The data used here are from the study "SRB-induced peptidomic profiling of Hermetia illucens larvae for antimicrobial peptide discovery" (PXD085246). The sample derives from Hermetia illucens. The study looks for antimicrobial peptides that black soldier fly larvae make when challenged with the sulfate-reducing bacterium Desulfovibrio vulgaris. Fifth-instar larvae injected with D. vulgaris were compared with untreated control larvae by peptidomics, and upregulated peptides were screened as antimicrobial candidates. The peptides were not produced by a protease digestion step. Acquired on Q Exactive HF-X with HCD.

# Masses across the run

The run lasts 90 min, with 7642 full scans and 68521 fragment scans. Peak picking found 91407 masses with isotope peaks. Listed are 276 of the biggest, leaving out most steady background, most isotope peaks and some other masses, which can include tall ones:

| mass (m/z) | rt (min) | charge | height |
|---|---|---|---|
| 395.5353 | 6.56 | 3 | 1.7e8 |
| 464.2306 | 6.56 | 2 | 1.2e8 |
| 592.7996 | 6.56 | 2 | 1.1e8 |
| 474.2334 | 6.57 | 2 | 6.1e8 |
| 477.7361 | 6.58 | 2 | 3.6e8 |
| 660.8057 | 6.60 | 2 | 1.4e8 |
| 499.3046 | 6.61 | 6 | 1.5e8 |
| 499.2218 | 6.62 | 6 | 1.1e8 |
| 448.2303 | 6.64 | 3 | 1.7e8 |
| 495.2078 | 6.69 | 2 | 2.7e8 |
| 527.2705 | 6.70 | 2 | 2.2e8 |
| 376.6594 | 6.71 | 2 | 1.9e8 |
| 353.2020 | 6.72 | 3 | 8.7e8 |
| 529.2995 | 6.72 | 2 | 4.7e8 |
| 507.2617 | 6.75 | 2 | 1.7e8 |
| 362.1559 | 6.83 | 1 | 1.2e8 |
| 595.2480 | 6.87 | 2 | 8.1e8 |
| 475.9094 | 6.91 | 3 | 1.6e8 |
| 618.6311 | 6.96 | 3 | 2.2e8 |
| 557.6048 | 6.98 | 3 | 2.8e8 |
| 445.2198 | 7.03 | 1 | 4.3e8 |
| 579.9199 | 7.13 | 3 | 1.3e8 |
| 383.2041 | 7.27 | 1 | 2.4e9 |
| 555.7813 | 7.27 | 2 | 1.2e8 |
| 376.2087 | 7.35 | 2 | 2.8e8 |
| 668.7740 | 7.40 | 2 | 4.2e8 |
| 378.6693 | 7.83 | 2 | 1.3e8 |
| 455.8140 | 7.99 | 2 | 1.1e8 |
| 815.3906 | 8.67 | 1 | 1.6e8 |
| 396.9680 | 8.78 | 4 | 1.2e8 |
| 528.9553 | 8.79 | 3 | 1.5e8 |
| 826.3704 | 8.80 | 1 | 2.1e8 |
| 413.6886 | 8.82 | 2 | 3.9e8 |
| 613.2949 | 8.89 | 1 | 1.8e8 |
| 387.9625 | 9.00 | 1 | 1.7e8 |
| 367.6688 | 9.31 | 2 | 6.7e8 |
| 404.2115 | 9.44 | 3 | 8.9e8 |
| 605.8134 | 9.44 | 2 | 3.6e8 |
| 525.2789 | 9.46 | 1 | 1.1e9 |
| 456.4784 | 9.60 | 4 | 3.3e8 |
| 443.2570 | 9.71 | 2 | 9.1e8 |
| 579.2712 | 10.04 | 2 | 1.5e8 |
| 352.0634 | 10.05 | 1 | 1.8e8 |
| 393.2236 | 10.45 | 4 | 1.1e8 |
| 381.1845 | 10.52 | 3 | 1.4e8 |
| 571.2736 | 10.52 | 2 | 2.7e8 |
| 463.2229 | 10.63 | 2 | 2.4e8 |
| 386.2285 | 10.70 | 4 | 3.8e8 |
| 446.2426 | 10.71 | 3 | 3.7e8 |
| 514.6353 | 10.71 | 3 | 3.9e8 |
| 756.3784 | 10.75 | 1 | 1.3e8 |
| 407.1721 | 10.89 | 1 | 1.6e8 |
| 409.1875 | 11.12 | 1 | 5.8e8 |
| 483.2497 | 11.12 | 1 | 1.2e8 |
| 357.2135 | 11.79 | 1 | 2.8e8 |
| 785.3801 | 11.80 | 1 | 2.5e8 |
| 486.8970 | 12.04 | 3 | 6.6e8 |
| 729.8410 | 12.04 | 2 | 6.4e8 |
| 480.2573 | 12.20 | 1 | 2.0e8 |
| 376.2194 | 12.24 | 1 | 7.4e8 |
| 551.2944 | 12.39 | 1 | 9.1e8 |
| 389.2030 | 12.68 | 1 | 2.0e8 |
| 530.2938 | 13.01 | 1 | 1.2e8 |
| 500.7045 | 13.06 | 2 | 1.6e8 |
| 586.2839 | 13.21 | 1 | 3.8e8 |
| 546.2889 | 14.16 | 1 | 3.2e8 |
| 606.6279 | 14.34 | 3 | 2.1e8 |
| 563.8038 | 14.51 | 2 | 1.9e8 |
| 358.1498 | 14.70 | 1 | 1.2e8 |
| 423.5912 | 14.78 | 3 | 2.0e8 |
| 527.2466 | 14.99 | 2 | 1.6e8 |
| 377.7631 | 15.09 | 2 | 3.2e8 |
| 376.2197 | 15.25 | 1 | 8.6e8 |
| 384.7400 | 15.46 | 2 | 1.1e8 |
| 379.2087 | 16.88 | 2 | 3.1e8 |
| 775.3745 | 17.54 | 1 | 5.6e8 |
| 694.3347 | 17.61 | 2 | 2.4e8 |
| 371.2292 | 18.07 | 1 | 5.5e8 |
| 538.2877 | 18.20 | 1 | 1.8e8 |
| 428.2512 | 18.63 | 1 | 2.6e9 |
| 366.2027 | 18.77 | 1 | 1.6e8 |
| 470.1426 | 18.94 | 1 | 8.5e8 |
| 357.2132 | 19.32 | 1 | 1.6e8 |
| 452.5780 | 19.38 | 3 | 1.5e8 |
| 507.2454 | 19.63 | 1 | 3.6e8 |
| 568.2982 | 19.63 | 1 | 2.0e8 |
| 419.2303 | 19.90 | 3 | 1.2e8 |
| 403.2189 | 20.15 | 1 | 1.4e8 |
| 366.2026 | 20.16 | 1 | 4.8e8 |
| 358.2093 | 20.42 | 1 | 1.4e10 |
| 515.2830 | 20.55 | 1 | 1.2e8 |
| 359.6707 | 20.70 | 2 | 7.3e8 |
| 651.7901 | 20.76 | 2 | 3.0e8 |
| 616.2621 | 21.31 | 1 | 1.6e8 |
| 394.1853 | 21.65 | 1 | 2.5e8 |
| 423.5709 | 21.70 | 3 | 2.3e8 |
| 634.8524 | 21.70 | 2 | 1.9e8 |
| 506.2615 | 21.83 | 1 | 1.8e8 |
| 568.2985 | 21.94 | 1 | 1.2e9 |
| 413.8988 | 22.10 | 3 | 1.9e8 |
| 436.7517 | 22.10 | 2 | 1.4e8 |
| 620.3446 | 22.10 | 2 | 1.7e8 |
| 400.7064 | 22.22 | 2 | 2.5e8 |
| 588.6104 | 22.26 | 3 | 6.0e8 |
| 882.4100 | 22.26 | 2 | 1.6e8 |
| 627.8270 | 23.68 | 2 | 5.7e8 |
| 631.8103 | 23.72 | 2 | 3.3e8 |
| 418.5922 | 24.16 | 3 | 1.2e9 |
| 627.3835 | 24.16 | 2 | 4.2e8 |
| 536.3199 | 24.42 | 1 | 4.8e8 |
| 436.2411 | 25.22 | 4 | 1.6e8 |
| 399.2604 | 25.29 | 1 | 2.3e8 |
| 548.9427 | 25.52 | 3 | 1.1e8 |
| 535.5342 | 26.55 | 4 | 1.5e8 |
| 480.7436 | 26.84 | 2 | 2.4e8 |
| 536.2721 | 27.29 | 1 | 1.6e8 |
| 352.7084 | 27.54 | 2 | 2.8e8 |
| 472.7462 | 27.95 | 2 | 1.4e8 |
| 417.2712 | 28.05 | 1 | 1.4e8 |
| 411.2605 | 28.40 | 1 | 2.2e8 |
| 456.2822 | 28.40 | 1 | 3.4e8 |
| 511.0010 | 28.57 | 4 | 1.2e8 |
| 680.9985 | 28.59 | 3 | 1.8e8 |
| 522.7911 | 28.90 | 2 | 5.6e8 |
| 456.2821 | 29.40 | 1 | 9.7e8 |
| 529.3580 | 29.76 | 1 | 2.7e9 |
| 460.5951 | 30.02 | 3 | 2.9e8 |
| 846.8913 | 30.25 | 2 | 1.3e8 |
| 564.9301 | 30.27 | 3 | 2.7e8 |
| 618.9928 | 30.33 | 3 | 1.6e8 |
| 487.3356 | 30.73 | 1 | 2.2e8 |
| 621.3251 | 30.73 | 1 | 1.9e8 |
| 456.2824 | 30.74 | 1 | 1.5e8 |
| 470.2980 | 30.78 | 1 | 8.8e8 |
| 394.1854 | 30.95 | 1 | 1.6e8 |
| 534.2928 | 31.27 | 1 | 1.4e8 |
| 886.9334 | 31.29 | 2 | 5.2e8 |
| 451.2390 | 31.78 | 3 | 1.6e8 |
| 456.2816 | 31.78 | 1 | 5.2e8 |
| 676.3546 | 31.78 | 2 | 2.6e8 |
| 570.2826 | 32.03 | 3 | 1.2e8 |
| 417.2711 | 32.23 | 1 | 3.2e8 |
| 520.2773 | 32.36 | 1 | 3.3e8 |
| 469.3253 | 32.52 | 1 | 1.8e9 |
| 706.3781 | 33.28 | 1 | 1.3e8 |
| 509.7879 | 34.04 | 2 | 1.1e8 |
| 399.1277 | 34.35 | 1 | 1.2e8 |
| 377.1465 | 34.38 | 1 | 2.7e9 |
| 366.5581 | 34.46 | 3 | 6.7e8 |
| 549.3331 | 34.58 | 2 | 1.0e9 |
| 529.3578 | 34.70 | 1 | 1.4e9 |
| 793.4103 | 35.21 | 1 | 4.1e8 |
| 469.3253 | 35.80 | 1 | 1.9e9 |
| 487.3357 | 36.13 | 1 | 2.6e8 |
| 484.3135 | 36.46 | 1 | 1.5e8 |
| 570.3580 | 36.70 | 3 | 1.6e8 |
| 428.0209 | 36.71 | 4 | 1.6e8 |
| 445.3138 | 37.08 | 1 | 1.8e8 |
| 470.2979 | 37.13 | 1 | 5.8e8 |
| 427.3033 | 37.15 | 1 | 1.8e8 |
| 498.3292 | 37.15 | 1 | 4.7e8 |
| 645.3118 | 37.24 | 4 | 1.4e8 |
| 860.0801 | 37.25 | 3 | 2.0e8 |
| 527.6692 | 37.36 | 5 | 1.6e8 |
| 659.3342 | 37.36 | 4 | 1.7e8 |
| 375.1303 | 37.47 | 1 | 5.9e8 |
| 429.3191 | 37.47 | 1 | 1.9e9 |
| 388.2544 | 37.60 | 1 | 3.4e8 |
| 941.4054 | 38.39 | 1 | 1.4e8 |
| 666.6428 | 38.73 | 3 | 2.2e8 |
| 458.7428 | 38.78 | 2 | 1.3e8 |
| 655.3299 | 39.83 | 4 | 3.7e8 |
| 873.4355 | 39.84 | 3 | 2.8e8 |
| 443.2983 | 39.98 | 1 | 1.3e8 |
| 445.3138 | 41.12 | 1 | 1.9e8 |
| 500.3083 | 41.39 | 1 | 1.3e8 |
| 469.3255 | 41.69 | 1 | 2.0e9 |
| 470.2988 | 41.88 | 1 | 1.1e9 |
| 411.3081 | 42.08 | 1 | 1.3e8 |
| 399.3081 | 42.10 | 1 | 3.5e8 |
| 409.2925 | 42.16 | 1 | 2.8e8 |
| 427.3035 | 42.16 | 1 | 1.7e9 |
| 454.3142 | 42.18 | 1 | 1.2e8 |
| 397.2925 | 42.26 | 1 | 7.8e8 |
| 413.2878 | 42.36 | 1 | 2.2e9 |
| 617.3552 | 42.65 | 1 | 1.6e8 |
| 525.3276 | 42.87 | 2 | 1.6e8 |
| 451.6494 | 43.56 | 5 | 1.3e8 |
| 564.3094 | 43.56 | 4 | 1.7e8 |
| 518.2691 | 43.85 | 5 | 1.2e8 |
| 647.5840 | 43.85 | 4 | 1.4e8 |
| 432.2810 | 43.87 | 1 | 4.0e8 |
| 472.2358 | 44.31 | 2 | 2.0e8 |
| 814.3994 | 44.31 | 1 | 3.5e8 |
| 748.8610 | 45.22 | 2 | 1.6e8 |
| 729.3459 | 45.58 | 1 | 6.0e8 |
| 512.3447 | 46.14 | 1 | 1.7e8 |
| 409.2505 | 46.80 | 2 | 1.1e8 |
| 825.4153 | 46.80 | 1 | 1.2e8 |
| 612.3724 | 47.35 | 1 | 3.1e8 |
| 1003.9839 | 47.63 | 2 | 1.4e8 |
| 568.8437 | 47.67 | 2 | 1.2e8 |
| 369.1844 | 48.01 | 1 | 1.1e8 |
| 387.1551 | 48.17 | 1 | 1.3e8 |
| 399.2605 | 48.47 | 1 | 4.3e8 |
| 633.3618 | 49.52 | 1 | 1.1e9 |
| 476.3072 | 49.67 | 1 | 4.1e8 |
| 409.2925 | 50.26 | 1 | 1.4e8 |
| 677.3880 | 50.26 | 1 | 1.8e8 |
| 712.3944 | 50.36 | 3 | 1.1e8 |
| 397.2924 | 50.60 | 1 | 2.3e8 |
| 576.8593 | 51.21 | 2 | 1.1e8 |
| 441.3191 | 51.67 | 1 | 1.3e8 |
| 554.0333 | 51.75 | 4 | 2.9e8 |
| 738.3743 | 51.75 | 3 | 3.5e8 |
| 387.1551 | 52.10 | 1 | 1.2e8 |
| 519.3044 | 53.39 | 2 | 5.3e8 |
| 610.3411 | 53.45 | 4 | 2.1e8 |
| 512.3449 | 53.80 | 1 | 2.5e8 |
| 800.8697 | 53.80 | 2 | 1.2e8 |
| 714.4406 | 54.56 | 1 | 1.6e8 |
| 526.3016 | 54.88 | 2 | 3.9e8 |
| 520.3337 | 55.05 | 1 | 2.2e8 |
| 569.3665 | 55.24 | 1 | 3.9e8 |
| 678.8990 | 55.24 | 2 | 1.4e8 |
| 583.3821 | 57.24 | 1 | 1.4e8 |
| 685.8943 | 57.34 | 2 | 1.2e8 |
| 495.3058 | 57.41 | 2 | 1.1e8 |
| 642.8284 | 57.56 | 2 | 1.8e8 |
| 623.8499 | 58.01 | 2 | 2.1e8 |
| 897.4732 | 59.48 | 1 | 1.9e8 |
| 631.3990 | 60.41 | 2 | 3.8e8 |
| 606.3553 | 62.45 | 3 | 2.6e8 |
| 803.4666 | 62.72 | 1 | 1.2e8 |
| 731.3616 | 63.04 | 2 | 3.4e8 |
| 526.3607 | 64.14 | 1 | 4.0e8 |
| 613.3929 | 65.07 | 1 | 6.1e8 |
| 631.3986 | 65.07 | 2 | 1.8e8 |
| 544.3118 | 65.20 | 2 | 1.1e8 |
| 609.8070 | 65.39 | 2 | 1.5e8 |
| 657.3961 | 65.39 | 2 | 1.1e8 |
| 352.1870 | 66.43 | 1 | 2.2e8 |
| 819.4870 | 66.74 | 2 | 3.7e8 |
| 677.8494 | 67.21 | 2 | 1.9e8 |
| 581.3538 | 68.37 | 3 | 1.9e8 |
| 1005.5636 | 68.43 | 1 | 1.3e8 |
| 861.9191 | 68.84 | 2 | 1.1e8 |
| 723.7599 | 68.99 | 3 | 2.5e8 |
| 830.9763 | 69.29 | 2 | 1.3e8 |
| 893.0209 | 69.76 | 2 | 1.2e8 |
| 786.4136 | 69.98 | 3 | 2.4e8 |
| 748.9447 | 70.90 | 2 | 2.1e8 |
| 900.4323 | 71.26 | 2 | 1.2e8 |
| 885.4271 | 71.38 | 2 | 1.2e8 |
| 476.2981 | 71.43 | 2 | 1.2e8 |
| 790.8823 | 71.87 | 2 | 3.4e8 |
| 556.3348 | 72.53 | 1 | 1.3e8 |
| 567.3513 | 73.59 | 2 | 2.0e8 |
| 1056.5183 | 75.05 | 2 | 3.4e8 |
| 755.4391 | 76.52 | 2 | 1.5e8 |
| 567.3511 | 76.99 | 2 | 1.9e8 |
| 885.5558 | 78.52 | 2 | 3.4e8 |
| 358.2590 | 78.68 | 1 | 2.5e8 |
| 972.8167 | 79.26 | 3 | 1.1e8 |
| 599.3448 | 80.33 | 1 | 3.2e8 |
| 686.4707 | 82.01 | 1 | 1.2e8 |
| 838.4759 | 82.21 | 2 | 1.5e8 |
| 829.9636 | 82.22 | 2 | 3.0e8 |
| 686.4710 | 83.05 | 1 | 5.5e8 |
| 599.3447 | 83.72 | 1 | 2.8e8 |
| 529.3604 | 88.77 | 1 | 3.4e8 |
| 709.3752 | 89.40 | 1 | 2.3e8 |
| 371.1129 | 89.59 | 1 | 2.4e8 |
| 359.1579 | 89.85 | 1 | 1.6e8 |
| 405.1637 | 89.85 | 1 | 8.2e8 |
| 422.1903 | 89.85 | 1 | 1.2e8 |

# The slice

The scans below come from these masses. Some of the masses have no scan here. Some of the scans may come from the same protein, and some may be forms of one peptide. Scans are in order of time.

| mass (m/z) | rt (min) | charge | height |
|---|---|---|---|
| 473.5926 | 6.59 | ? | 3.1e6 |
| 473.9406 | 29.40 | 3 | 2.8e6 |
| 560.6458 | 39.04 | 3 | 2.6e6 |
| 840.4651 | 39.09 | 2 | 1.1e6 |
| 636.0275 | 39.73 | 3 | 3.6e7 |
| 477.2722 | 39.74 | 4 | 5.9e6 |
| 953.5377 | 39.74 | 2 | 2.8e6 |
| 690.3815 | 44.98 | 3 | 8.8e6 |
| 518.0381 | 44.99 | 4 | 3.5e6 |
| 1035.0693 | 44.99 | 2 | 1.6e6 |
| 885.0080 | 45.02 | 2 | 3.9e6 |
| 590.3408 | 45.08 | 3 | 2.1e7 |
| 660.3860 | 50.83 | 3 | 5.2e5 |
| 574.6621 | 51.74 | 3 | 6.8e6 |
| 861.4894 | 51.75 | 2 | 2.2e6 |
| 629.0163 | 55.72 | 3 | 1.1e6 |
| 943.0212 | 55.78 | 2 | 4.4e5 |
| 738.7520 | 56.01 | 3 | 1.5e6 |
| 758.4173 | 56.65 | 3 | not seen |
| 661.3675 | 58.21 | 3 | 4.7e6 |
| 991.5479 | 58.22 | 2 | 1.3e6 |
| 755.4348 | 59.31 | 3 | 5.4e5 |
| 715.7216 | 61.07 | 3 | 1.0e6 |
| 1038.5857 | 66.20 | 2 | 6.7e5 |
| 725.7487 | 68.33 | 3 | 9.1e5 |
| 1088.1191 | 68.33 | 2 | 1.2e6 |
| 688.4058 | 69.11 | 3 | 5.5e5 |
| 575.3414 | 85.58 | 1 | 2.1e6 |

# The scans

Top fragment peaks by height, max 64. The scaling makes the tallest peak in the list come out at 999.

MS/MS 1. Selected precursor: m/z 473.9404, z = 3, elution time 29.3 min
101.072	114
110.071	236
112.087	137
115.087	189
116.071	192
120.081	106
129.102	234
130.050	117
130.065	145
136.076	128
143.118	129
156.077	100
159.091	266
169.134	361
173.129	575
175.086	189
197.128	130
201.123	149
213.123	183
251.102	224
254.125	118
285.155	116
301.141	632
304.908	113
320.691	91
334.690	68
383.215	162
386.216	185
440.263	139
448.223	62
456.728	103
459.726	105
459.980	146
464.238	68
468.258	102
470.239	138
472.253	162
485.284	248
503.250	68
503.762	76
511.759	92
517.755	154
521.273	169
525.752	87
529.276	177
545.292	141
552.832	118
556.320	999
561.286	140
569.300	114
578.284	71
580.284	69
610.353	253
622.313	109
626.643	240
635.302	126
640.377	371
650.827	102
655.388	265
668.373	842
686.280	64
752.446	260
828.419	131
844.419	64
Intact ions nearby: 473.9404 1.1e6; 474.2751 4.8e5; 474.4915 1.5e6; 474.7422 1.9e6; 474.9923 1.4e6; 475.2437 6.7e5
Assignments:
112.087 R-NH3 immonium
116.071 y1
169.134 PV-CO internal
173.129 a2
197.128 PV internal
201.123 b2
285.155 b5(2+)
334.690 b6(2+)
383.215 b7(2+)
386.216 y3
468.258 parent-NH3(3+)
472.253 b4
485.284 y4
552.832 y10(2+)
556.320 y5
569.300 b5
610.353 y11(2+)
640.377 a6
655.388 y6
668.373 b6
752.446 y7
Sequence: TVDRPVPVAVNRP - high, 99%
From: Uncharacterized protein (HERILL_LOCUS8358, A0A7R8URQ8)

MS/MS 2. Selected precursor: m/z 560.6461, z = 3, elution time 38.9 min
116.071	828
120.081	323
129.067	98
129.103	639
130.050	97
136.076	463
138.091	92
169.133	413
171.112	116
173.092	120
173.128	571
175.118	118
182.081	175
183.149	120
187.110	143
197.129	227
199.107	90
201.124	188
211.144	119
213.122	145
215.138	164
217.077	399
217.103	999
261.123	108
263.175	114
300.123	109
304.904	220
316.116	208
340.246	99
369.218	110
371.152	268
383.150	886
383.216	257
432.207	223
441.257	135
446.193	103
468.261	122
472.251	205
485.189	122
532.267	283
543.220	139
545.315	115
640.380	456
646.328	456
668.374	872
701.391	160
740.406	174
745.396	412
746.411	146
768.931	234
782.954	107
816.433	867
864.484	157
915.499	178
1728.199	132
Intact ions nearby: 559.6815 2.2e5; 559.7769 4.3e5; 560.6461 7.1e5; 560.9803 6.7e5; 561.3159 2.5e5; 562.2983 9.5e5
Against scan 1, this peptide measures about 260.12 Da heavier. Recurring here: scan 1's b2, b4, b6, b7(2+) and y1. Moved by the same mass, divided by the ion's charge: that scan's y3 to 646.328 (y5 here), y4 to 745.396 (y6 here), y5 to 816.433 (y7 here), y6 to 915.499 (y8 here), y11(2+) to 740.406 (y13(2+) here).
Assignments:
116.071 y1
136.076 Y immonium
173.128 a2
201.124 b2
261.123 y2-H2O
383.216 b7(2+)
441.257 AVNR internal
468.261 b9(2+)
472.251 b4
640.380 a6
646.328 y5
668.374 b6
701.391 b13(2+)
740.406 y13(2+)
745.396 y6
816.433 y7
864.484 b8
915.499 y8
Sequence: TVDRPVPVAVNRPYP - high, 99%
From: Uncharacterized protein (HERILL_LOCUS8358, A0A7R8URQ8)

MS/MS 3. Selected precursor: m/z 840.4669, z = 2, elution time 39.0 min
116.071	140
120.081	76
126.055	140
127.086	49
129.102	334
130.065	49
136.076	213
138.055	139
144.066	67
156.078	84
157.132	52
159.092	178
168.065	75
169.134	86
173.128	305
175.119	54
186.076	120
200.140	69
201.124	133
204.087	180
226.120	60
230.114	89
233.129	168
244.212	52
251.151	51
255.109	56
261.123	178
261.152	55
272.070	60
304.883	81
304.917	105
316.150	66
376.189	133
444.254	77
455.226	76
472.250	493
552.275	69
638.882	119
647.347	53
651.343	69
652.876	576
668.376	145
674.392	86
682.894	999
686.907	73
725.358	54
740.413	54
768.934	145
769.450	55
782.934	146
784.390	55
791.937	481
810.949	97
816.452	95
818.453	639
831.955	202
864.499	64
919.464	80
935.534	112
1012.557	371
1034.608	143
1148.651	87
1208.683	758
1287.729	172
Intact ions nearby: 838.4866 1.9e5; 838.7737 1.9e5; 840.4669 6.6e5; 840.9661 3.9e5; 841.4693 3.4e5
The same neutral mass as scan 2, in a different charge state and at about the same time. Shared peaks include scan 2's b2, b4, b6, b8, y1, y7 and y13(2+).
Assignments:
116.071 y1
136.076 Y immonium
173.128 a2
201.124 b2
261.123 y2-H2O
316.150 b3
376.189 y3
444.254 a4
455.226 b4-NH3
472.250 b4
552.275 b5-NH3
651.343 b6-NH3
652.876 b12(2+)
668.376 b6
674.392 y12-NH3(2+)
682.894 y12(2+)
740.413 y13(2+)
782.934 b14(2+)
816.452 y7
831.955 parent-NH3(2+)
864.499 b8
935.534 b9
1012.557 y9
1034.608 b10
1148.651 b11
1208.683 y11
1287.729 b12-NH3
Sequence: TVDRPVPVAVNRPYP - high, 99%
From: Uncharacterized protein (HERILL_LOCUS8358, A0A7R8URQ8)

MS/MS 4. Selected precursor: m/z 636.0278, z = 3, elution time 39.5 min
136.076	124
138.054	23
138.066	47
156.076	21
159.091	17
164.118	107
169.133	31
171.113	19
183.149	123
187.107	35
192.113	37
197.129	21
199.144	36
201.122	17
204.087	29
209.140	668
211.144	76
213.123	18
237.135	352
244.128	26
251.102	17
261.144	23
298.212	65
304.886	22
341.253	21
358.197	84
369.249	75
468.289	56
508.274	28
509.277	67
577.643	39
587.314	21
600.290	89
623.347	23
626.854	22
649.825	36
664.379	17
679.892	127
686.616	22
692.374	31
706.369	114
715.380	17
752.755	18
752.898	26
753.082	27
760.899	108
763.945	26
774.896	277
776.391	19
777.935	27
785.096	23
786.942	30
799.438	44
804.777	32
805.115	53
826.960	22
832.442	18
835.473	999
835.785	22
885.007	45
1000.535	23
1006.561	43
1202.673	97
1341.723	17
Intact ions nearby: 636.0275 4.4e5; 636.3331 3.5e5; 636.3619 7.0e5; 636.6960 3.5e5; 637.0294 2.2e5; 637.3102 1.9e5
Assignments:
197.129 y2-H2O
209.140 a2
237.135 b2
468.289 y4
664.379 y6-H2O
679.892 y12(2+)
777.935 y14-H2O(2+)
786.942 y14(2+)
826.960 y15-NH3(2+)
835.473 y15(2+)
885.007 y16(2+)
1006.561 y9
1202.673 y11
Sequence: HVPVDRPVPVQVDRPVP - fairly high, 90%
From: Uncharacterized protein (HERILL_LOCUS8358, A0A7R8URQ8)

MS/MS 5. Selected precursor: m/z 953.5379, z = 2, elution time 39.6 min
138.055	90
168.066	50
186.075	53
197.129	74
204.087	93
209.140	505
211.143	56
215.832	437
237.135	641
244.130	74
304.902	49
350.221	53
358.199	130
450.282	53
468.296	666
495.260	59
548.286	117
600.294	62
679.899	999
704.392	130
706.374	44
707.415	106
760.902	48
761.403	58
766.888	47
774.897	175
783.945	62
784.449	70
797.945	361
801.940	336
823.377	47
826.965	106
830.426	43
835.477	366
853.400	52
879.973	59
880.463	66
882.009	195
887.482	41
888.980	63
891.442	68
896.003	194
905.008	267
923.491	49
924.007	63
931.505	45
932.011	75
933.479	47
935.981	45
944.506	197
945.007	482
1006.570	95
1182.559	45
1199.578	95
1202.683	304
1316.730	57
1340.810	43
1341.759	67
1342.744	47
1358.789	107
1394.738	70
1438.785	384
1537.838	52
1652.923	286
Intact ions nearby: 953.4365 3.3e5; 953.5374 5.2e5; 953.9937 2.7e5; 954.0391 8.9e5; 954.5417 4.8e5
The same neutral mass as scan 4, in a different charge state and at about the same time. Shared peaks include scan 4's b2, y4, y9, y11, y12(2+) and y15(2+).
Assignments:
197.129 y2-H2O
209.140 a2
237.135 b2
450.282 y4-H2O
468.296 y4
548.286 b5
679.899 y12(2+)
704.392 b6
797.945 b14(2+)
826.965 y15-NH3(2+)
835.477 y15(2+)
887.482 b16-NH3(2+)
896.003 b16(2+)
1006.570 y9
1202.683 y11
1341.759 y12-NH3
1358.789 y12
1438.785 b13
1652.923 y15-NH3
Sequence: HVPVDRPVPVQVDRPVP - fairly high, 90%
From: Uncharacterized protein (HERILL_LOCUS8358, A0A7R8URQ8)

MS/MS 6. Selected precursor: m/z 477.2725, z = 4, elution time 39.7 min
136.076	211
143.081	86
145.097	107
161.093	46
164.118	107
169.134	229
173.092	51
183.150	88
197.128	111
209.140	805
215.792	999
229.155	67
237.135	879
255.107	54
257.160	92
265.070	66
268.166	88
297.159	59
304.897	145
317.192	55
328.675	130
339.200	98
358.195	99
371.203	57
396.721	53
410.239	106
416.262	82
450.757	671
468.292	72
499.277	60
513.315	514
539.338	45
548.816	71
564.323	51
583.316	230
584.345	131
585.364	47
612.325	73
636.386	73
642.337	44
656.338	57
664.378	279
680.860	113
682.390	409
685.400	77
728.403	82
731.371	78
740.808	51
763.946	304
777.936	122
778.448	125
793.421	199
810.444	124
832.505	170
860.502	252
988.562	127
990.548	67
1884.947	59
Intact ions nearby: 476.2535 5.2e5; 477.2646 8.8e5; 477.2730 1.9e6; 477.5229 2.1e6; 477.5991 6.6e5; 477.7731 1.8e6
Assignments:
197.128 y2-H2O
209.140 a2
237.135 b2
371.203 VDR internal
396.721 y7-H2O(2+)
450.757 b8(2+)
468.292 y4
499.277 b9(2+)
548.816 b10(2+)
583.316 y5
664.378 y6-H2O
682.390 y6
728.403 y13-H2O(2+)
777.936 y14-H2O(2+)
793.421 y7-NH3
810.444 y7
988.562 y9-H2O
Sequence: HVPVDRPVPVQVDRPVP - fairly high, 90%
From: Uncharacterized protein (HERILL_LOCUS8358, A0A7R8URQ8)

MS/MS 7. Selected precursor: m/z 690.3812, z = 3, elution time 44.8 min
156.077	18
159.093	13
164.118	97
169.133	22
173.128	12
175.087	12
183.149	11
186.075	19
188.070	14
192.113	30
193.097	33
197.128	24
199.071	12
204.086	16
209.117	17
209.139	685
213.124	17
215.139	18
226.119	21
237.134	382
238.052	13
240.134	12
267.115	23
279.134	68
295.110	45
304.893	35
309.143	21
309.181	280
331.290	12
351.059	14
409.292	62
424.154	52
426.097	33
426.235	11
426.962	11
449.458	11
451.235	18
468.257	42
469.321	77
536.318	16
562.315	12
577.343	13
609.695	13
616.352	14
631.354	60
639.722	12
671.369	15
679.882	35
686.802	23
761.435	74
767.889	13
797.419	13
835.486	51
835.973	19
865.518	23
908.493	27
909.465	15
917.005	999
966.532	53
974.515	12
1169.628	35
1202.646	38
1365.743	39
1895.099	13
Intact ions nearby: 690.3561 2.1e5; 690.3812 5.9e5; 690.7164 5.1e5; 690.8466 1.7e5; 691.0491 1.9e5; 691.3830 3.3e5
Against scan 4, this peptide measures about 163.06 Da heavier. Shared peaks include scan 4's b2. Shifted by that mass, divided by the ion's charge: that scan's y4 to 631.354 (y5 here), y9 to 1169.628 (y10 here), y11 to 1365.743 (y12 here), y12(2+) to 761.435 (y13(2+) here), y15(2+) to 917.005 (y16(2+) here).
Assignments:
169.133 VP-CO internal
197.128 VP internal
209.139 a2
237.134 b2
279.134 y2
468.257 PVDR internal
631.354 y5
761.435 y13(2+)
908.493 y16-NH3(2+)
917.005 y16(2+)
966.532 y17(2+)
1169.628 y10
1365.743 y12
Sequence: HVPVDRPVPVQVDRPVPY - fairly high, 90%
From: Uncharacterized protein (HERILL_LOCUS8358, A0A7R8URQ8)

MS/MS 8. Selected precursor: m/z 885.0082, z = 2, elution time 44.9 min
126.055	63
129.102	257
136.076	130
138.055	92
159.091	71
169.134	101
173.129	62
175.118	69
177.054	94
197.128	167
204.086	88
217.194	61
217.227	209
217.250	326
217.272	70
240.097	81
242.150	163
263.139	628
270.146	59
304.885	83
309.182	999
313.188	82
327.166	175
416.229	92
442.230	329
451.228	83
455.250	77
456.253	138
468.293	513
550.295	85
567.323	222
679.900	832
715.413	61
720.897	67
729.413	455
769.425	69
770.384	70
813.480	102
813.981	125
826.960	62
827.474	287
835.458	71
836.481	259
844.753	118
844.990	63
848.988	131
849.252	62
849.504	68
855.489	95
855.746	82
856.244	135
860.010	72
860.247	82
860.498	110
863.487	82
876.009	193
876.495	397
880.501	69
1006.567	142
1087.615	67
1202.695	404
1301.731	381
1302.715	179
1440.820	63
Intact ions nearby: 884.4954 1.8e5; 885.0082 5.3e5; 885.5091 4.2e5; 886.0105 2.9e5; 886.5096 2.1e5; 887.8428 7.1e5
Compared with scan 5, this peptide measures about 137.06 Da lighter. The peaks in common include scan 5's y4, y9, y11, y12(2+) and y15(2+). Moved by the same mass, divided by the ion's charge: that scan's b6 to 567.323 (b5 here), b13 to 1301.731 (b12 here), b14(2+) to 729.413 (b13(2+) here), b16(2+) to 827.474 (b15(2+) here).
Assignments:
169.134 a2
197.128 b2
442.230 VQVD internal
468.293 y4
550.295 b5-NH3
567.323 b5
679.900 y12(2+)
720.897 b13-NH3(2+)
729.413 b13(2+)
769.425 b14-NH3(2+)
826.960 y15-NH3(2+)
827.474 b15(2+)
835.458 y15(2+)
860.498 b8
876.009 parent-H2O(2+)
876.495 parent-NH3(2+)
1006.567 y9
1087.615 b10
1202.695 y11
1301.731 b12
Sequence: VPVDRPVPVQVDRPVP - high, 99%
From: Uncharacterized protein (HERILL_LOCUS8358, A0A7R8URQ8)

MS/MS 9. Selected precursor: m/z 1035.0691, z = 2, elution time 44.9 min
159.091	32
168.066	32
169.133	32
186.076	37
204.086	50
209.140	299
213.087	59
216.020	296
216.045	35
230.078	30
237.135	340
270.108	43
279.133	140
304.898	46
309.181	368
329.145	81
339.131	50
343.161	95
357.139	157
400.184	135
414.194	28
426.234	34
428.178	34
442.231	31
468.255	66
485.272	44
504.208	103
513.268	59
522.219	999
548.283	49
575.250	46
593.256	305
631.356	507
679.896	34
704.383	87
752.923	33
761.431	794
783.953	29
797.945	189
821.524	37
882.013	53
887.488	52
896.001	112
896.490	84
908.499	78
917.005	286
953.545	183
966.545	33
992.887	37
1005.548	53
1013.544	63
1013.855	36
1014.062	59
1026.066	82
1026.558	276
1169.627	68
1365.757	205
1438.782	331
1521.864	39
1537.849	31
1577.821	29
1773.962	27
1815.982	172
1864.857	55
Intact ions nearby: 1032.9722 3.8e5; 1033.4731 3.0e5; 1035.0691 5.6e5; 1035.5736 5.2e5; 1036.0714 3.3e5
Same neutral mass as scan 7, at another charge and at about the same time. Shared peaks include scan 7's b2, y2, y5, y10, y12, y13(2+), y16(2+) and y17(2+).
Assignments:
209.140 a2
237.135 b2
279.133 y2
343.161 QVD internal
442.231 VQVD internal
468.255 PVDR internal
548.283 b5
631.356 y5
704.383 b6
752.923 y13-NH3(2+)
761.431 y13(2+)
797.945 b14(2+)
887.488 b16-NH3(2+)
896.001 b16(2+)
908.499 y16-NH3(2+)
917.005 y16(2+)
966.545 y17(2+)
1026.066 parent-H2O(2+)
1026.558 parent-NH3(2+)
1169.627 y10
1365.757 y12
1438.782 b13
1521.864 y13
1773.962 b16-NH3
1815.982 y16-NH3
Sequence: HVPVDRPVPVQVDRPVPY - fairly high, 90%
From: Uncharacterized protein (HERILL_LOCUS8358, A0A7R8URQ8)

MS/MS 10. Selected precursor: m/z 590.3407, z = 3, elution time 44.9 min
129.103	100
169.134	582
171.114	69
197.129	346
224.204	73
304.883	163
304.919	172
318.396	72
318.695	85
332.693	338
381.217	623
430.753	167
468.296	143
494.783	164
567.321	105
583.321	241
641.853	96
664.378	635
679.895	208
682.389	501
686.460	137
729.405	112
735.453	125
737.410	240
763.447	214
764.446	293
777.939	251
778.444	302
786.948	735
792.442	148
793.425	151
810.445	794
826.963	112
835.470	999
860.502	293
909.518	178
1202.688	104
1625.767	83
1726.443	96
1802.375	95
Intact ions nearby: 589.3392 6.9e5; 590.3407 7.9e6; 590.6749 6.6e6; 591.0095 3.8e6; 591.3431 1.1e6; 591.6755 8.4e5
The same neutral mass as scan 8, at another charge and at about the same time. Recurring here: that scan's b2, b5, b8, b13(2+), y4, y11, y12(2+) and y15(2+).
Assignments:
169.134 a2
197.129 b2
332.693 b6(2+)
430.753 b8(2+)
468.296 y4
494.783 y9-H2O(2+)
567.321 b5
583.321 y5
664.378 b6
679.895 y12(2+)
682.389 y6
729.405 b13(2+)
735.453 a7
737.410 y13(2+)
763.447 b7
777.939 b14(2+)
778.444 y14-NH3(2+)
786.948 y14(2+)
792.442 y7-H2O
793.425 y7-NH3
810.445 y7
826.963 y15-NH3(2+)
835.470 y15(2+)
860.502 b8
909.518 y8
1202.688 y11
Sequence: VPVDRPVPVQVDRPVP - high, 99%
From: Uncharacterized protein (HERILL_LOCUS8358, A0A7R8URQ8)

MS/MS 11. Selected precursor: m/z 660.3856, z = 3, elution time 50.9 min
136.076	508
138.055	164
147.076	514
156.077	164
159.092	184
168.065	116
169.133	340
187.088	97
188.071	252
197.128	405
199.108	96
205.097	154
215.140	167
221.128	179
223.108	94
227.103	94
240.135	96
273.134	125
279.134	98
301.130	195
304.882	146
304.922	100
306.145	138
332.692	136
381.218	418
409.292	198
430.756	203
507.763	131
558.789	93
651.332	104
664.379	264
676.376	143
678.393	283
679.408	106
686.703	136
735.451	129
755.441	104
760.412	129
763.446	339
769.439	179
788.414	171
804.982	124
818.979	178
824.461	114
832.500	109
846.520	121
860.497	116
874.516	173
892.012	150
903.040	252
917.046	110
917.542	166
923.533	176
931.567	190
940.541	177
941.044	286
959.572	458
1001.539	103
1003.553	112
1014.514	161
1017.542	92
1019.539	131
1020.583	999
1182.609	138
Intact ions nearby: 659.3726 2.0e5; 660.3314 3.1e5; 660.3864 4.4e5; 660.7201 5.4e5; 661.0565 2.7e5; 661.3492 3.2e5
Assignments:
147.076 y1
169.133 a2
197.128 b2
332.692 b6(2+)
430.756 b8(2+)
664.379 b6
678.393 y6-NH3
735.451 a7
763.446 b7
769.439 b14(2+)
818.979 b15(2+)
824.461 y7
832.500 a8
860.497 b8
892.012 y16(2+)
917.046 b17(2+)
917.542 b17(2+) M+1
923.533 y8
931.567 a9
940.541 y17(2+)
941.044 y17(2+) M+1
959.572 b9
1003.553 y9-NH3
1020.583 y9
Sequence: VPVDRPVPVPVERPVPVQ - high, 99%
From: Uncharacterized protein (HERILL_LOCUS8358, A0A7R8URQ8)

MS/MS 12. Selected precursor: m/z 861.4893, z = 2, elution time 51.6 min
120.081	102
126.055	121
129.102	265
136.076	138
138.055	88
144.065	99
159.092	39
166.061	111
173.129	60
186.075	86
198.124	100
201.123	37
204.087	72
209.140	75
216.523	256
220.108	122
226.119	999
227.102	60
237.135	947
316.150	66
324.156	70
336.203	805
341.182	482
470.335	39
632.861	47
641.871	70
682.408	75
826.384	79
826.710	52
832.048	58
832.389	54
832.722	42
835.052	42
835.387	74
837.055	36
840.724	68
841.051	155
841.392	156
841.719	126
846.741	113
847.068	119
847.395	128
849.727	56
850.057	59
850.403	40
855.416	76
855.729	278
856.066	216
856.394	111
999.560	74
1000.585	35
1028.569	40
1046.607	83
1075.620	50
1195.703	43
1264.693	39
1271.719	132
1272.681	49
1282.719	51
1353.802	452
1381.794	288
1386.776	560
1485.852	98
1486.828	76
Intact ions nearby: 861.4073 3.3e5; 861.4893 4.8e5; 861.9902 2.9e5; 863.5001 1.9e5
Assignments:
209.140 a2
226.119 y2-H2O
227.102 y2-NH3
237.135 b2
324.156 y3-NH3
336.203 b3
341.182 y3
632.861 b12-H2O(2+)
641.871 b12(2+)
682.408 b13-H2O(2+)
999.560 b9
1075.620 y10
1195.703 b11
1264.693 b12-H2O
1271.719 y12-H2O
1272.681 y12-NH3
1282.719 b12
1353.802 a13
1381.794 b13
1386.776 y13
1485.852 y14
Sequence: VHVPVDRPVPVSVPQP - fairly high, 90%
From: Uncharacterized protein (HERILL_LOCUS8358, A0A7R8URQ8)

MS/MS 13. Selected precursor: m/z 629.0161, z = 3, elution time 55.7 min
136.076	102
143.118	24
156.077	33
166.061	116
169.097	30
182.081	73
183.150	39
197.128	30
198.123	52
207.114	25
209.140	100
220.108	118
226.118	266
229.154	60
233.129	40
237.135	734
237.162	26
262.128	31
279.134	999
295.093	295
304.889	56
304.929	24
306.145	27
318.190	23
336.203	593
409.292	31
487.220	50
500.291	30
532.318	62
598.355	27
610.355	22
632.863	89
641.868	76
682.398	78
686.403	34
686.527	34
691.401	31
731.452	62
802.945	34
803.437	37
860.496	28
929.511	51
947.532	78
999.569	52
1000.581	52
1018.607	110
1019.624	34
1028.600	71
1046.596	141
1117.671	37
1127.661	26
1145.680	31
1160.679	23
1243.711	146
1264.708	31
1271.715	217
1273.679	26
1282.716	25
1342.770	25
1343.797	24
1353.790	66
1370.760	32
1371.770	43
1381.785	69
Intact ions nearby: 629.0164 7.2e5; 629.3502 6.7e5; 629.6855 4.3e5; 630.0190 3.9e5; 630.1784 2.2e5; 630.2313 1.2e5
Compared with scan 12, the neutral mass is about 163.06 Da heavier. Shared peaks include scan 12's b2, b3, b9, b12, b12(2+) and b13.
Assignments:
136.076 Y immonium
182.081 y1
197.128 VP internal
198.123 PQ-CO internal
209.140 a2
226.118 PQ internal
237.135 b2
279.134 y2
318.190 b3-H2O
336.203 b3
487.220 y4-NH3
500.291 b9(2+)
532.318 b5
598.355 b11(2+)
632.863 b12-H2O(2+)
641.868 b12(2+)
682.398 b13-H2O(2+)
691.401 b13(2+)
999.569 b9
1000.581 b9 M+1
1264.708 b12-H2O
1282.716 b12
1353.790 a13
1381.785 b13
Sequence: VHVPVDRPVPVSVPQPY - high, 99%
From: Uncharacterized protein (HERILL_LOCUS8358, A0A7R8URQ8)

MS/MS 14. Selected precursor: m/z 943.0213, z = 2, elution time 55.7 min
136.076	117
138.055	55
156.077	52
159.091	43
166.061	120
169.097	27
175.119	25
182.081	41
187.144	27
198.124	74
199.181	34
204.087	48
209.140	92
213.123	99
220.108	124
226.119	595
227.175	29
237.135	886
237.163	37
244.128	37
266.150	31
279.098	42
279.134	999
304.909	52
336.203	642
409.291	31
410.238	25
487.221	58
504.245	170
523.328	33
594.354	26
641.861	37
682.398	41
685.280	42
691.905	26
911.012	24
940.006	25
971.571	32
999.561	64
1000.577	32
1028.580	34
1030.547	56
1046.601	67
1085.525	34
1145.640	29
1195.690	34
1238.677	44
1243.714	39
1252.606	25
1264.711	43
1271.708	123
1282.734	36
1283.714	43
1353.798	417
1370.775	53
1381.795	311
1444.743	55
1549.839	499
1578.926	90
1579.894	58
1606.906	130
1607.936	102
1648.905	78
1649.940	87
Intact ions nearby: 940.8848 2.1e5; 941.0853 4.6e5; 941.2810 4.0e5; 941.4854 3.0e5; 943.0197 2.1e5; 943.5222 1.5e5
The same neutral mass as scan 13, at another charge and at about the same time. The peaks in common include that scan's b2, b3, b12, b12(2+), b13, y1 and y2.
Assignments:
136.076 Y immonium
182.081 y1
198.124 PQ-CO internal
209.140 a2
226.119 PQ internal
237.135 b2
279.134 y2
336.203 b3
487.221 y4-NH3
504.245 y4
641.861 b12(2+)
682.398 b13-H2O(2+)
1195.690 b11
1264.711 b12-H2O
1282.734 b12
1353.798 a13
1381.795 b13
1549.839 y14
1606.906 b15
1648.905 y15
Sequence: VHVPVDRPVPVSVPQPY - high, 99%
From: Uncharacterized protein (HERILL_LOCUS8358, A0A7R8URQ8)

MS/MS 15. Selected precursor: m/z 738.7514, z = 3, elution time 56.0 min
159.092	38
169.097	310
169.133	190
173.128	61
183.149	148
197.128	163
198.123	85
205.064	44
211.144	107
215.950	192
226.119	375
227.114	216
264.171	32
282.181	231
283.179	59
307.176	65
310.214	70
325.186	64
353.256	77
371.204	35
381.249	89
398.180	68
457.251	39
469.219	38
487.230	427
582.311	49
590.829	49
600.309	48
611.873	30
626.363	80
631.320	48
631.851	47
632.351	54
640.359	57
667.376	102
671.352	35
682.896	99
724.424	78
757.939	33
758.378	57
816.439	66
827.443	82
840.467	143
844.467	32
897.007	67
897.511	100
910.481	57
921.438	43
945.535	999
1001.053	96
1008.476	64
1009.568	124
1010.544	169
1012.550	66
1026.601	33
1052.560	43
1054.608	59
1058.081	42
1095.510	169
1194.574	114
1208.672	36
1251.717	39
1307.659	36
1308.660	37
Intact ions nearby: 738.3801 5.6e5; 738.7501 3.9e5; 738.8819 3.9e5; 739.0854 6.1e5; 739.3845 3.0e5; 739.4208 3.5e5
Compared with scan 3, the neutral mass is about 534.31 Da heavier. Recurring here: that scan's y7, y9, y11 and y12(2+).
Assignments:
169.133 a2
197.128 b2
307.176 b3-H2O
325.186 b3
371.204 VDR internal
682.896 y12(2+)
816.439 y7
840.467 y15(2+)
897.007 y16(2+)
897.511 y16(2+) M+1
945.535 y17(2+)
1001.053 y18-NH3(2+)
1009.568 y18(2+)
1012.550 y9
1058.081 y19(2+)
1208.672 y11
Sequence: VPQPITVDRPVPVAVNRPYP - fairly high, 90%
From: Uncharacterized protein (HERILL_LOCUS8358, A0A7R8URQ8)

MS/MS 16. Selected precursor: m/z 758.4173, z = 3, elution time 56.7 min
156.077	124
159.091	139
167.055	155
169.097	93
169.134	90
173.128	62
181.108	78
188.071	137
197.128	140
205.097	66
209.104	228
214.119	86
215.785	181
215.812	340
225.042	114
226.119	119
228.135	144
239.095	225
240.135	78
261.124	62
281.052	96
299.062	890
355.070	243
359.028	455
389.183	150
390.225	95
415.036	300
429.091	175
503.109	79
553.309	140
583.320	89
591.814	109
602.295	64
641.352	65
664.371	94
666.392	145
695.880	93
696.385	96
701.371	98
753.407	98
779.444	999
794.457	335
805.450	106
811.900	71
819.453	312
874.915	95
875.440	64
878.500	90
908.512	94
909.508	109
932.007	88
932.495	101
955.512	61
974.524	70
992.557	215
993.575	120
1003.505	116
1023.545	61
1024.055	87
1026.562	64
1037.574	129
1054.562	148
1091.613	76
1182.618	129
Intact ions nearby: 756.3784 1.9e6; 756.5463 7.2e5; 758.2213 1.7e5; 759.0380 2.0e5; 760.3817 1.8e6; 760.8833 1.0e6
Assignments:
197.128 y2-H2O
228.135 b2
389.183 PYQ internal
390.225 y7(2+)
583.320 y5
591.814 b10(2+)
602.295 PYQVN internal
641.352 b11(2+)
664.371 y6-H2O
779.444 y7
794.457 b7
878.500 y8
974.524 y9-H2O
992.557 y9
1023.545 y18(2+)
1024.055 y18(2+) M+1
1054.562 b9
1091.613 y10
1182.618 b10
Sequence: VQVDRPVPYQVNVPVDRPVP - fairly high, 90%
From: Uncharacterized protein (HERILL_LOCUS8358, A0A7R8URQ8)

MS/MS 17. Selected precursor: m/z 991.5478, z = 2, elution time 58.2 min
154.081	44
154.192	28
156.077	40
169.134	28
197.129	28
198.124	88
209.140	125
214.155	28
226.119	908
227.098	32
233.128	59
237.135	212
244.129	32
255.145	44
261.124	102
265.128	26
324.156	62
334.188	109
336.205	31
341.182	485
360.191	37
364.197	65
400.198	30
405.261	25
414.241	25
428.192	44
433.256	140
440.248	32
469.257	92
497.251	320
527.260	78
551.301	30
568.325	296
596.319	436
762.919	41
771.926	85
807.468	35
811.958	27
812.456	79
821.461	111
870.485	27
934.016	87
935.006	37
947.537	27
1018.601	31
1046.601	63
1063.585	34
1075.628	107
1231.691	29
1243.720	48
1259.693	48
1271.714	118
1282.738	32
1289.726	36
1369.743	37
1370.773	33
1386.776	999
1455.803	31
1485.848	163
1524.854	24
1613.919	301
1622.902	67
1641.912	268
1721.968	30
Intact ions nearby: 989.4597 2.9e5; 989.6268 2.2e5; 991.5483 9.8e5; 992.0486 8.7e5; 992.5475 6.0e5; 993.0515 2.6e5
Against scan 12, the neutral mass is about 260.12 Da heavier. The peaks in common include that scan's y3, y10, y13 and y14. Moved by the same mass, divided by the ion's charge: that scan's b2 to 497.251 (b4 here), b3 to 596.319 (b5 here), b9 to 1259.693 (b11 here), b11 to 1455.803 (b13 here), b12(2+) to 771.926 (b14(2+) here).
Assignments:
169.134 PV-CO internal
197.129 PV internal
209.140 VH-CO internal
226.119 y2-H2O
233.128 a2
237.135 VH internal
244.129 y2
261.124 b2
324.156 y3-NH3
334.188 PVH internal
336.205 VHV internal
341.182 y3
360.191 b3
433.256 PVHV internal
440.248 y4
469.257 a4
497.251 b4
568.325 a5
596.319 b5
762.919 b14-H2O(2+)
771.926 b14(2+)
811.958 y15(2+)
812.456 b15-H2O(2+)
821.461 b15(2+)
934.016 b17(2+)
1075.628 y10
1231.691 a11
1259.693 b11
1271.714 y12-H2O
1289.726 y12
1369.743 y13-NH3
1386.776 y13
1455.803 b13
1485.848 y14
1613.919 a15
1622.902 y15
1641.912 b15
1721.968 y16
Sequence: YPVHVPVDRPVPVSVPQP - high, 99%
From: Uncharacterized protein (HERILL_LOCUS8358, A0A7R8URQ8)

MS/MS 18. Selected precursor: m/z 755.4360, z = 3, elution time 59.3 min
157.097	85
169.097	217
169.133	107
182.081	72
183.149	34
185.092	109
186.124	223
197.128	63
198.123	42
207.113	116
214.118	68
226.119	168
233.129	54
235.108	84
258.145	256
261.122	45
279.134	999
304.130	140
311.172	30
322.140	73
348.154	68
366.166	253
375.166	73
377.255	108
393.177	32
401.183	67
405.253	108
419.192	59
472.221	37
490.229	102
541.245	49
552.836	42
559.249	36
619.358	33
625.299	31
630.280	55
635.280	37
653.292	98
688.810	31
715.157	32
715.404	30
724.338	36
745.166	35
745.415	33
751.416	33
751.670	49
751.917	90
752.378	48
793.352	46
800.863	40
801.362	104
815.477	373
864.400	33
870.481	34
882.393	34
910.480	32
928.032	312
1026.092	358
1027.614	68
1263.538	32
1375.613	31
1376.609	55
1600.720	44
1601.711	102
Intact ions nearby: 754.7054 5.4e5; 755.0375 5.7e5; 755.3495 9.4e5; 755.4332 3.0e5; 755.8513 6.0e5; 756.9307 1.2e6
Assignments:
186.124 a2
214.118 b2
311.172 b3
552.836 y10(2+)
815.477 y15(2+)
928.032 y17(2+)
1026.092 y19(2+)
Sequence: NVPVPQPITVDRPVPVAVNRP - fairly high, 90%
From: Uncharacterized protein (HERILL_LOCUS8358, A0A7R8URQ8)

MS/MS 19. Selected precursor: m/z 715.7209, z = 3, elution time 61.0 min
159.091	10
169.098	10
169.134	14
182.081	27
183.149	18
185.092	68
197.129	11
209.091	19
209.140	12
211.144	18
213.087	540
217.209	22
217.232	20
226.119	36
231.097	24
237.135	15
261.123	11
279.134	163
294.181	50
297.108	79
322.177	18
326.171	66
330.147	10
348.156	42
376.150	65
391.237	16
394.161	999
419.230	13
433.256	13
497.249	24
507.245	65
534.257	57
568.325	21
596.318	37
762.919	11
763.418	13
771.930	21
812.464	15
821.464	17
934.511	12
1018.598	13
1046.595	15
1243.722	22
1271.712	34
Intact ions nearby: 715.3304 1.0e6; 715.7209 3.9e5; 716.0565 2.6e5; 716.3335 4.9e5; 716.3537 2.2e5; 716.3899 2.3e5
Against scan 17, the neutral mass is about 163.06 Da heavier. Recurring here: that scan's b2, b4, b5, b14(2+) and b15(2+).
Assignments:
182.081 y1
261.123 b2
279.134 y2
497.249 b4
568.325 a5
596.318 b5
762.919 b14-H2O(2+)
763.418 b14-NH3(2+)
771.930 b14(2+)
812.464 b15-H2O(2+)
821.464 b15(2+)
934.511 y17-NH3(2+)
Sequence: YPVHVPVDRPVPVSVPQPY - fairly high, 90%
From: Uncharacterized protein (HERILL_LOCUS8358, A0A7R8URQ8)

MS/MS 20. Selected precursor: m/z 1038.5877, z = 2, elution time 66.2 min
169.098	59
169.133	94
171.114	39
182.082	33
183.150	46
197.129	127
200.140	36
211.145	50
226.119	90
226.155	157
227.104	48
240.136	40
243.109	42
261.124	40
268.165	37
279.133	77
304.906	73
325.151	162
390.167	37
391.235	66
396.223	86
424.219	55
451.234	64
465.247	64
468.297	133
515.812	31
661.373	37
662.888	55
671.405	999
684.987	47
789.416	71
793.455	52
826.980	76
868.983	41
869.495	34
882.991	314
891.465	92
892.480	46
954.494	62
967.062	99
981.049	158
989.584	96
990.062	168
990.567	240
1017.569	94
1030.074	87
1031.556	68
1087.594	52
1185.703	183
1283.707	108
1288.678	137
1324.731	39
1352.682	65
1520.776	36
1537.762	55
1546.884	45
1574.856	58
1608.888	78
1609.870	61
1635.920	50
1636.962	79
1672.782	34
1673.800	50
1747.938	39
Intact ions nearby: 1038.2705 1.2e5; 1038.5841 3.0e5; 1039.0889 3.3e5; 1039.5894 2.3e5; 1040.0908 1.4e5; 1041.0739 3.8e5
Assignments:
197.129 y2-H2O
325.151 b3
396.223 a4
424.219 b4
468.297 y4
662.888 y12-NH3(2+)
671.405 y12(2+)
793.455 y7
826.980 y15(2+)
882.991 b16(2+)
891.465 b8
981.049 b18(2+)
989.584 y9
1030.074 parent-NH3(2+)
1087.594 b10
1185.703 y11
1283.707 b12
1608.888 b15
1635.920 y15-NH3
1747.938 b16-NH3
Sequence: (-17.03)-QVNVPVDRPVPVPVERPVP - high, 99%
From: Uncharacterized protein (HERILL_LOCUS8358, A0A7R8URQ8)

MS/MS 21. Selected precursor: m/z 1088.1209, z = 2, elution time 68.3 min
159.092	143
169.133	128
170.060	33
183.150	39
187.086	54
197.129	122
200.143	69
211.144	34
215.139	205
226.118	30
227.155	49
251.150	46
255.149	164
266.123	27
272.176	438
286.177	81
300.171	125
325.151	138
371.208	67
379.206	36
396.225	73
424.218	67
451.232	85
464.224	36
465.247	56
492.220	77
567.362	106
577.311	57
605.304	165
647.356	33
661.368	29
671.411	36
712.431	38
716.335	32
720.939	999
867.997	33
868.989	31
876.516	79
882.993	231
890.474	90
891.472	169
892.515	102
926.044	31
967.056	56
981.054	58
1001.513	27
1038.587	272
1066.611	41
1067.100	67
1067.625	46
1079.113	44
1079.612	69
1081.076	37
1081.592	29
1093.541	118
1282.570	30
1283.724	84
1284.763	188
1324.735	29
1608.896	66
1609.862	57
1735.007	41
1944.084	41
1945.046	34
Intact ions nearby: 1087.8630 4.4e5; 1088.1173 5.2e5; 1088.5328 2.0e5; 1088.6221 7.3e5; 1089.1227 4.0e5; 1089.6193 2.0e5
Compared with scan 20, this peptide measures about 99.07 Da heavier. Recurring here: that scan's b3, b4, b8, b12, b15, b16(2+) and b18(2+). Moved by the same mass, divided by the ion's charge: scan 20's y4 to 567.362 (y5 here), y7 to 892.515 (y8 here), y11 to 1284.763 (y12 here), y12(2+) to 720.939 (y13(2+) here), y15(2+) to 876.516 (y16(2+) here).
Assignments:
197.129 y2-H2O
215.139 y2
325.151 b3
396.225 a4
424.218 b4
567.362 y5
712.431 y13-NH3(2+)
720.939 y13(2+)
867.997 y16-NH3(2+)
876.516 y16(2+)
882.993 b16(2+)
891.472 b8
892.515 y8
926.044 y17(2+)
981.054 b18(2+)
1079.113 parent-H2O(2+)
1079.612 parent-NH3(2+)
1283.724 b12
1284.763 y12
1608.896 b15
1735.007 y16-NH3
1944.084 b18-NH3
Sequence: (-17.03)-QVNVPVDRPVPVPVERPVPV - fairly high, 90%
From: Uncharacterized protein (HERILL_LOCUS8358, A0A7R8URQ8)

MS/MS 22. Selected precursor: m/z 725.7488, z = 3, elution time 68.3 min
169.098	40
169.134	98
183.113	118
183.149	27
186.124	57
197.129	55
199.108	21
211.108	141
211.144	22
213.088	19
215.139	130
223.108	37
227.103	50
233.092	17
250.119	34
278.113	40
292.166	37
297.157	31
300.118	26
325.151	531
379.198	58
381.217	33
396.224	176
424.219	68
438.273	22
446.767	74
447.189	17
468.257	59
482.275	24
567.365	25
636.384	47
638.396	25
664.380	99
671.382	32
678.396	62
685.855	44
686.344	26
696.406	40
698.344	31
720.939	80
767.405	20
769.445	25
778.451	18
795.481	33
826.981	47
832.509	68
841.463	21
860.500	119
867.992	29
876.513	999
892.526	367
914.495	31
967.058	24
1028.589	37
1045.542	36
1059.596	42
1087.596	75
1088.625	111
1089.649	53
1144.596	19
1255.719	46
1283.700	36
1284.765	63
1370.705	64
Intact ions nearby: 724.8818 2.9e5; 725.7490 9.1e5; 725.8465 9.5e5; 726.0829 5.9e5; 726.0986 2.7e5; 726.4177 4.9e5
Same neutral mass as scan 21, at another charge and at about the same time. The peaks in common include scan 21's b4, b12, y2, y5, y8, y12, y13(2+) and y16(2+).
Assignments:
183.113 a2
197.129 y2-H2O
211.108 b2
215.139 y2
297.157 a3
325.151 b3
396.224 a4
424.219 b4
446.767 y8(2+)
468.257 PVDR internal
482.275 PVER internal
567.365 y5
664.380 PVDRPV internal
678.396 y6-H2O
696.406 y6
720.939 y13(2+)
769.445 y14-H2O(2+)
778.451 y14(2+)
795.481 y7
867.992 y16-NH3(2+)
876.513 y16(2+)
892.526 y8
1059.596 a10
1087.596 b10
1255.719 a12
1283.700 b12
1284.765 y12
Sequence: (-17.03)-QVNVPVDRPVPVPVERPVPV - high, 99%
From: Uncharacterized protein (HERILL_LOCUS8358, A0A7R8URQ8)
Looks chimeric with: YKPDSFYTSYNYPEVMFESIYKK [z=4] - b2 292.166, y3 438.273, y7 914.495, y8 1045.542, y11 1370.705

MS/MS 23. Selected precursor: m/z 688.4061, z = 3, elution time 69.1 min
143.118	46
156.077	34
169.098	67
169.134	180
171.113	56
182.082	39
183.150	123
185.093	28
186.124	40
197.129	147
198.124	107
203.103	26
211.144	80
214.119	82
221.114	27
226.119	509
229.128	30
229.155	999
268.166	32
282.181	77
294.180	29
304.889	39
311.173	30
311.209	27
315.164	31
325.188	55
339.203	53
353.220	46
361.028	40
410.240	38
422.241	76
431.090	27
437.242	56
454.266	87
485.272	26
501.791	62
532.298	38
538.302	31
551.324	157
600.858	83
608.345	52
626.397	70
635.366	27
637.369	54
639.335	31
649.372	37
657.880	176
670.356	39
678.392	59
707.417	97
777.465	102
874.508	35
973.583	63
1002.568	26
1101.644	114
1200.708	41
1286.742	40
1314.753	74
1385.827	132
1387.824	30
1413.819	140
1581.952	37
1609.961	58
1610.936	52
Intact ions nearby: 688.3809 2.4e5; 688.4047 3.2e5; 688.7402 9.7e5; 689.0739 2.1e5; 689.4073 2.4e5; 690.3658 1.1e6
Assignments:
169.134 a2
186.124 VN-CO internal
197.129 b2
198.124 PQ-CO internal
211.144 y2-H2O
214.119 VN internal
226.119 PQ internal
229.155 y2
294.180 PVP internal
311.173 NVP internal
325.188 PVQ internal
339.203 y3-H2O
410.240 VNVP internal
422.241 PVPQ internal
437.242 y4-NH3
454.266 y4
538.302 PVQVN internal
551.324 b10(2+)
600.858 b11(2+)
637.369 PVQVNV internal
649.372 b12-NH3(2+)
657.880 b12(2+)
678.392 b6
707.417 b13(2+)
777.465 b7
874.508 b8
973.583 b9
1101.644 b10
1200.708 b11
1286.742 y12
1314.753 b12
1385.827 y13
1413.819 b13
1581.952 a15
1609.961 b15
Sequence: VPVERPVPVQVNVPVPQPI - high, 99%
From: Uncharacterized protein (HERILL_LOCUS8358, A0A7R8URQ8)

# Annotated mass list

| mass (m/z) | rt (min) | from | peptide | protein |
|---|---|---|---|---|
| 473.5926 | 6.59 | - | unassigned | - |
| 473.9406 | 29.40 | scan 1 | TVDRPVPVAVNRP | Uncharacterized protein (A0A7R8URQ8) |
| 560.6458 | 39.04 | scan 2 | TVDRPVPVAVNRPYP | Uncharacterized protein (A0A7R8URQ8) |
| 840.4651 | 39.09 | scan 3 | TVDRPVPVAVNRPYP | Uncharacterized protein (A0A7R8URQ8) |
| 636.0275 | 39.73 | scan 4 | HVPVDRPVPVQVDRPVP | Uncharacterized protein (A0A7R8URQ8) |
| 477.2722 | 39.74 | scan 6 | HVPVDRPVPVQVDRPVP | Uncharacterized protein (A0A7R8URQ8) |
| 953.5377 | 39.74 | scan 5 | HVPVDRPVPVQVDRPVP | Uncharacterized protein (A0A7R8URQ8) |
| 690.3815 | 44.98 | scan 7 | HVPVDRPVPVQVDRPVPY | Uncharacterized protein (A0A7R8URQ8) |
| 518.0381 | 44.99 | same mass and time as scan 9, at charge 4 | HVPVDRPVPVQVDRPVPY | Uncharacterized protein (A0A7R8URQ8) |
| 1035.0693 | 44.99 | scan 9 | HVPVDRPVPVQVDRPVPY | Uncharacterized protein (A0A7R8URQ8) |
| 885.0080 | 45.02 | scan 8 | VPVDRPVPVQVDRPVP | Uncharacterized protein (A0A7R8URQ8) |
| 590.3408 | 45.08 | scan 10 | VPVDRPVPVQVDRPVP | Uncharacterized protein (A0A7R8URQ8) |
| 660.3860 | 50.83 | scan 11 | VPVDRPVPVPVERPVPVQ | Uncharacterized protein (A0A7R8URQ8) |
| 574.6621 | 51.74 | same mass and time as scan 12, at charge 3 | VHVPVDRPVPVSVPQP | Uncharacterized protein (A0A7R8URQ8) |
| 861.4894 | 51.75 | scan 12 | VHVPVDRPVPVSVPQP | Uncharacterized protein (A0A7R8URQ8) |
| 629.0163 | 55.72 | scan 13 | VHVPVDRPVPVSVPQPY | Uncharacterized protein (A0A7R8URQ8) |
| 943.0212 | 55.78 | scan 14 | VHVPVDRPVPVSVPQPY | Uncharacterized protein (A0A7R8URQ8) |
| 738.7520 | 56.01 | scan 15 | VPQPITVDRPVPVAVNRPYP | Uncharacterized protein (A0A7R8URQ8) |
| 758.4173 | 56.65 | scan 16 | VQVDRPVPYQVNVPVDRPVP | Uncharacterized protein (A0A7R8URQ8) |
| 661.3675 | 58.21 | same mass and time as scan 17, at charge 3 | YPVHVPVDRPVPVSVPQP | Uncharacterized protein (A0A7R8URQ8) |
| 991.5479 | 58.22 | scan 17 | YPVHVPVDRPVPVSVPQP | Uncharacterized protein (A0A7R8URQ8) |
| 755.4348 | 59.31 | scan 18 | NVPVPQPITVDRPVPVAVNRP | Uncharacterized protein (A0A7R8URQ8) |
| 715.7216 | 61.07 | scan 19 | YPVHVPVDRPVPVSVPQPY | Uncharacterized protein (A0A7R8URQ8) |
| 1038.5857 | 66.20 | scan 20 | (-17.03)-QVNVPVDRPVPVPVERPVP | Uncharacterized protein (A0A7R8URQ8) |
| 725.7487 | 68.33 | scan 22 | (-17.03)-QVNVPVDRPVPVPVERPVPV | Uncharacterized protein (A0A7R8URQ8) |
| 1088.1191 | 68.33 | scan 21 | (-17.03)-QVNVPVDRPVPVPVERPVPV | Uncharacterized protein (A0A7R8URQ8) |
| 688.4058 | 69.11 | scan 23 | VPVERPVPVQVNVPVPQPI | Uncharacterized protein (A0A7R8URQ8) |
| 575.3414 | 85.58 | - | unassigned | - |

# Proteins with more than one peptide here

- Scans 1, 2, 3, 4, 5, 6, 7, 8, 9, 10, 11, 12, 13, 14, 15, 16, 17, 18, 19, 20, 21, 22 and 23: 16 peptides of Uncharacterized protein (HERILL_LOCUS8358, A0A7R8URQ8). These scans cover residues 336-417 of its 613 residues.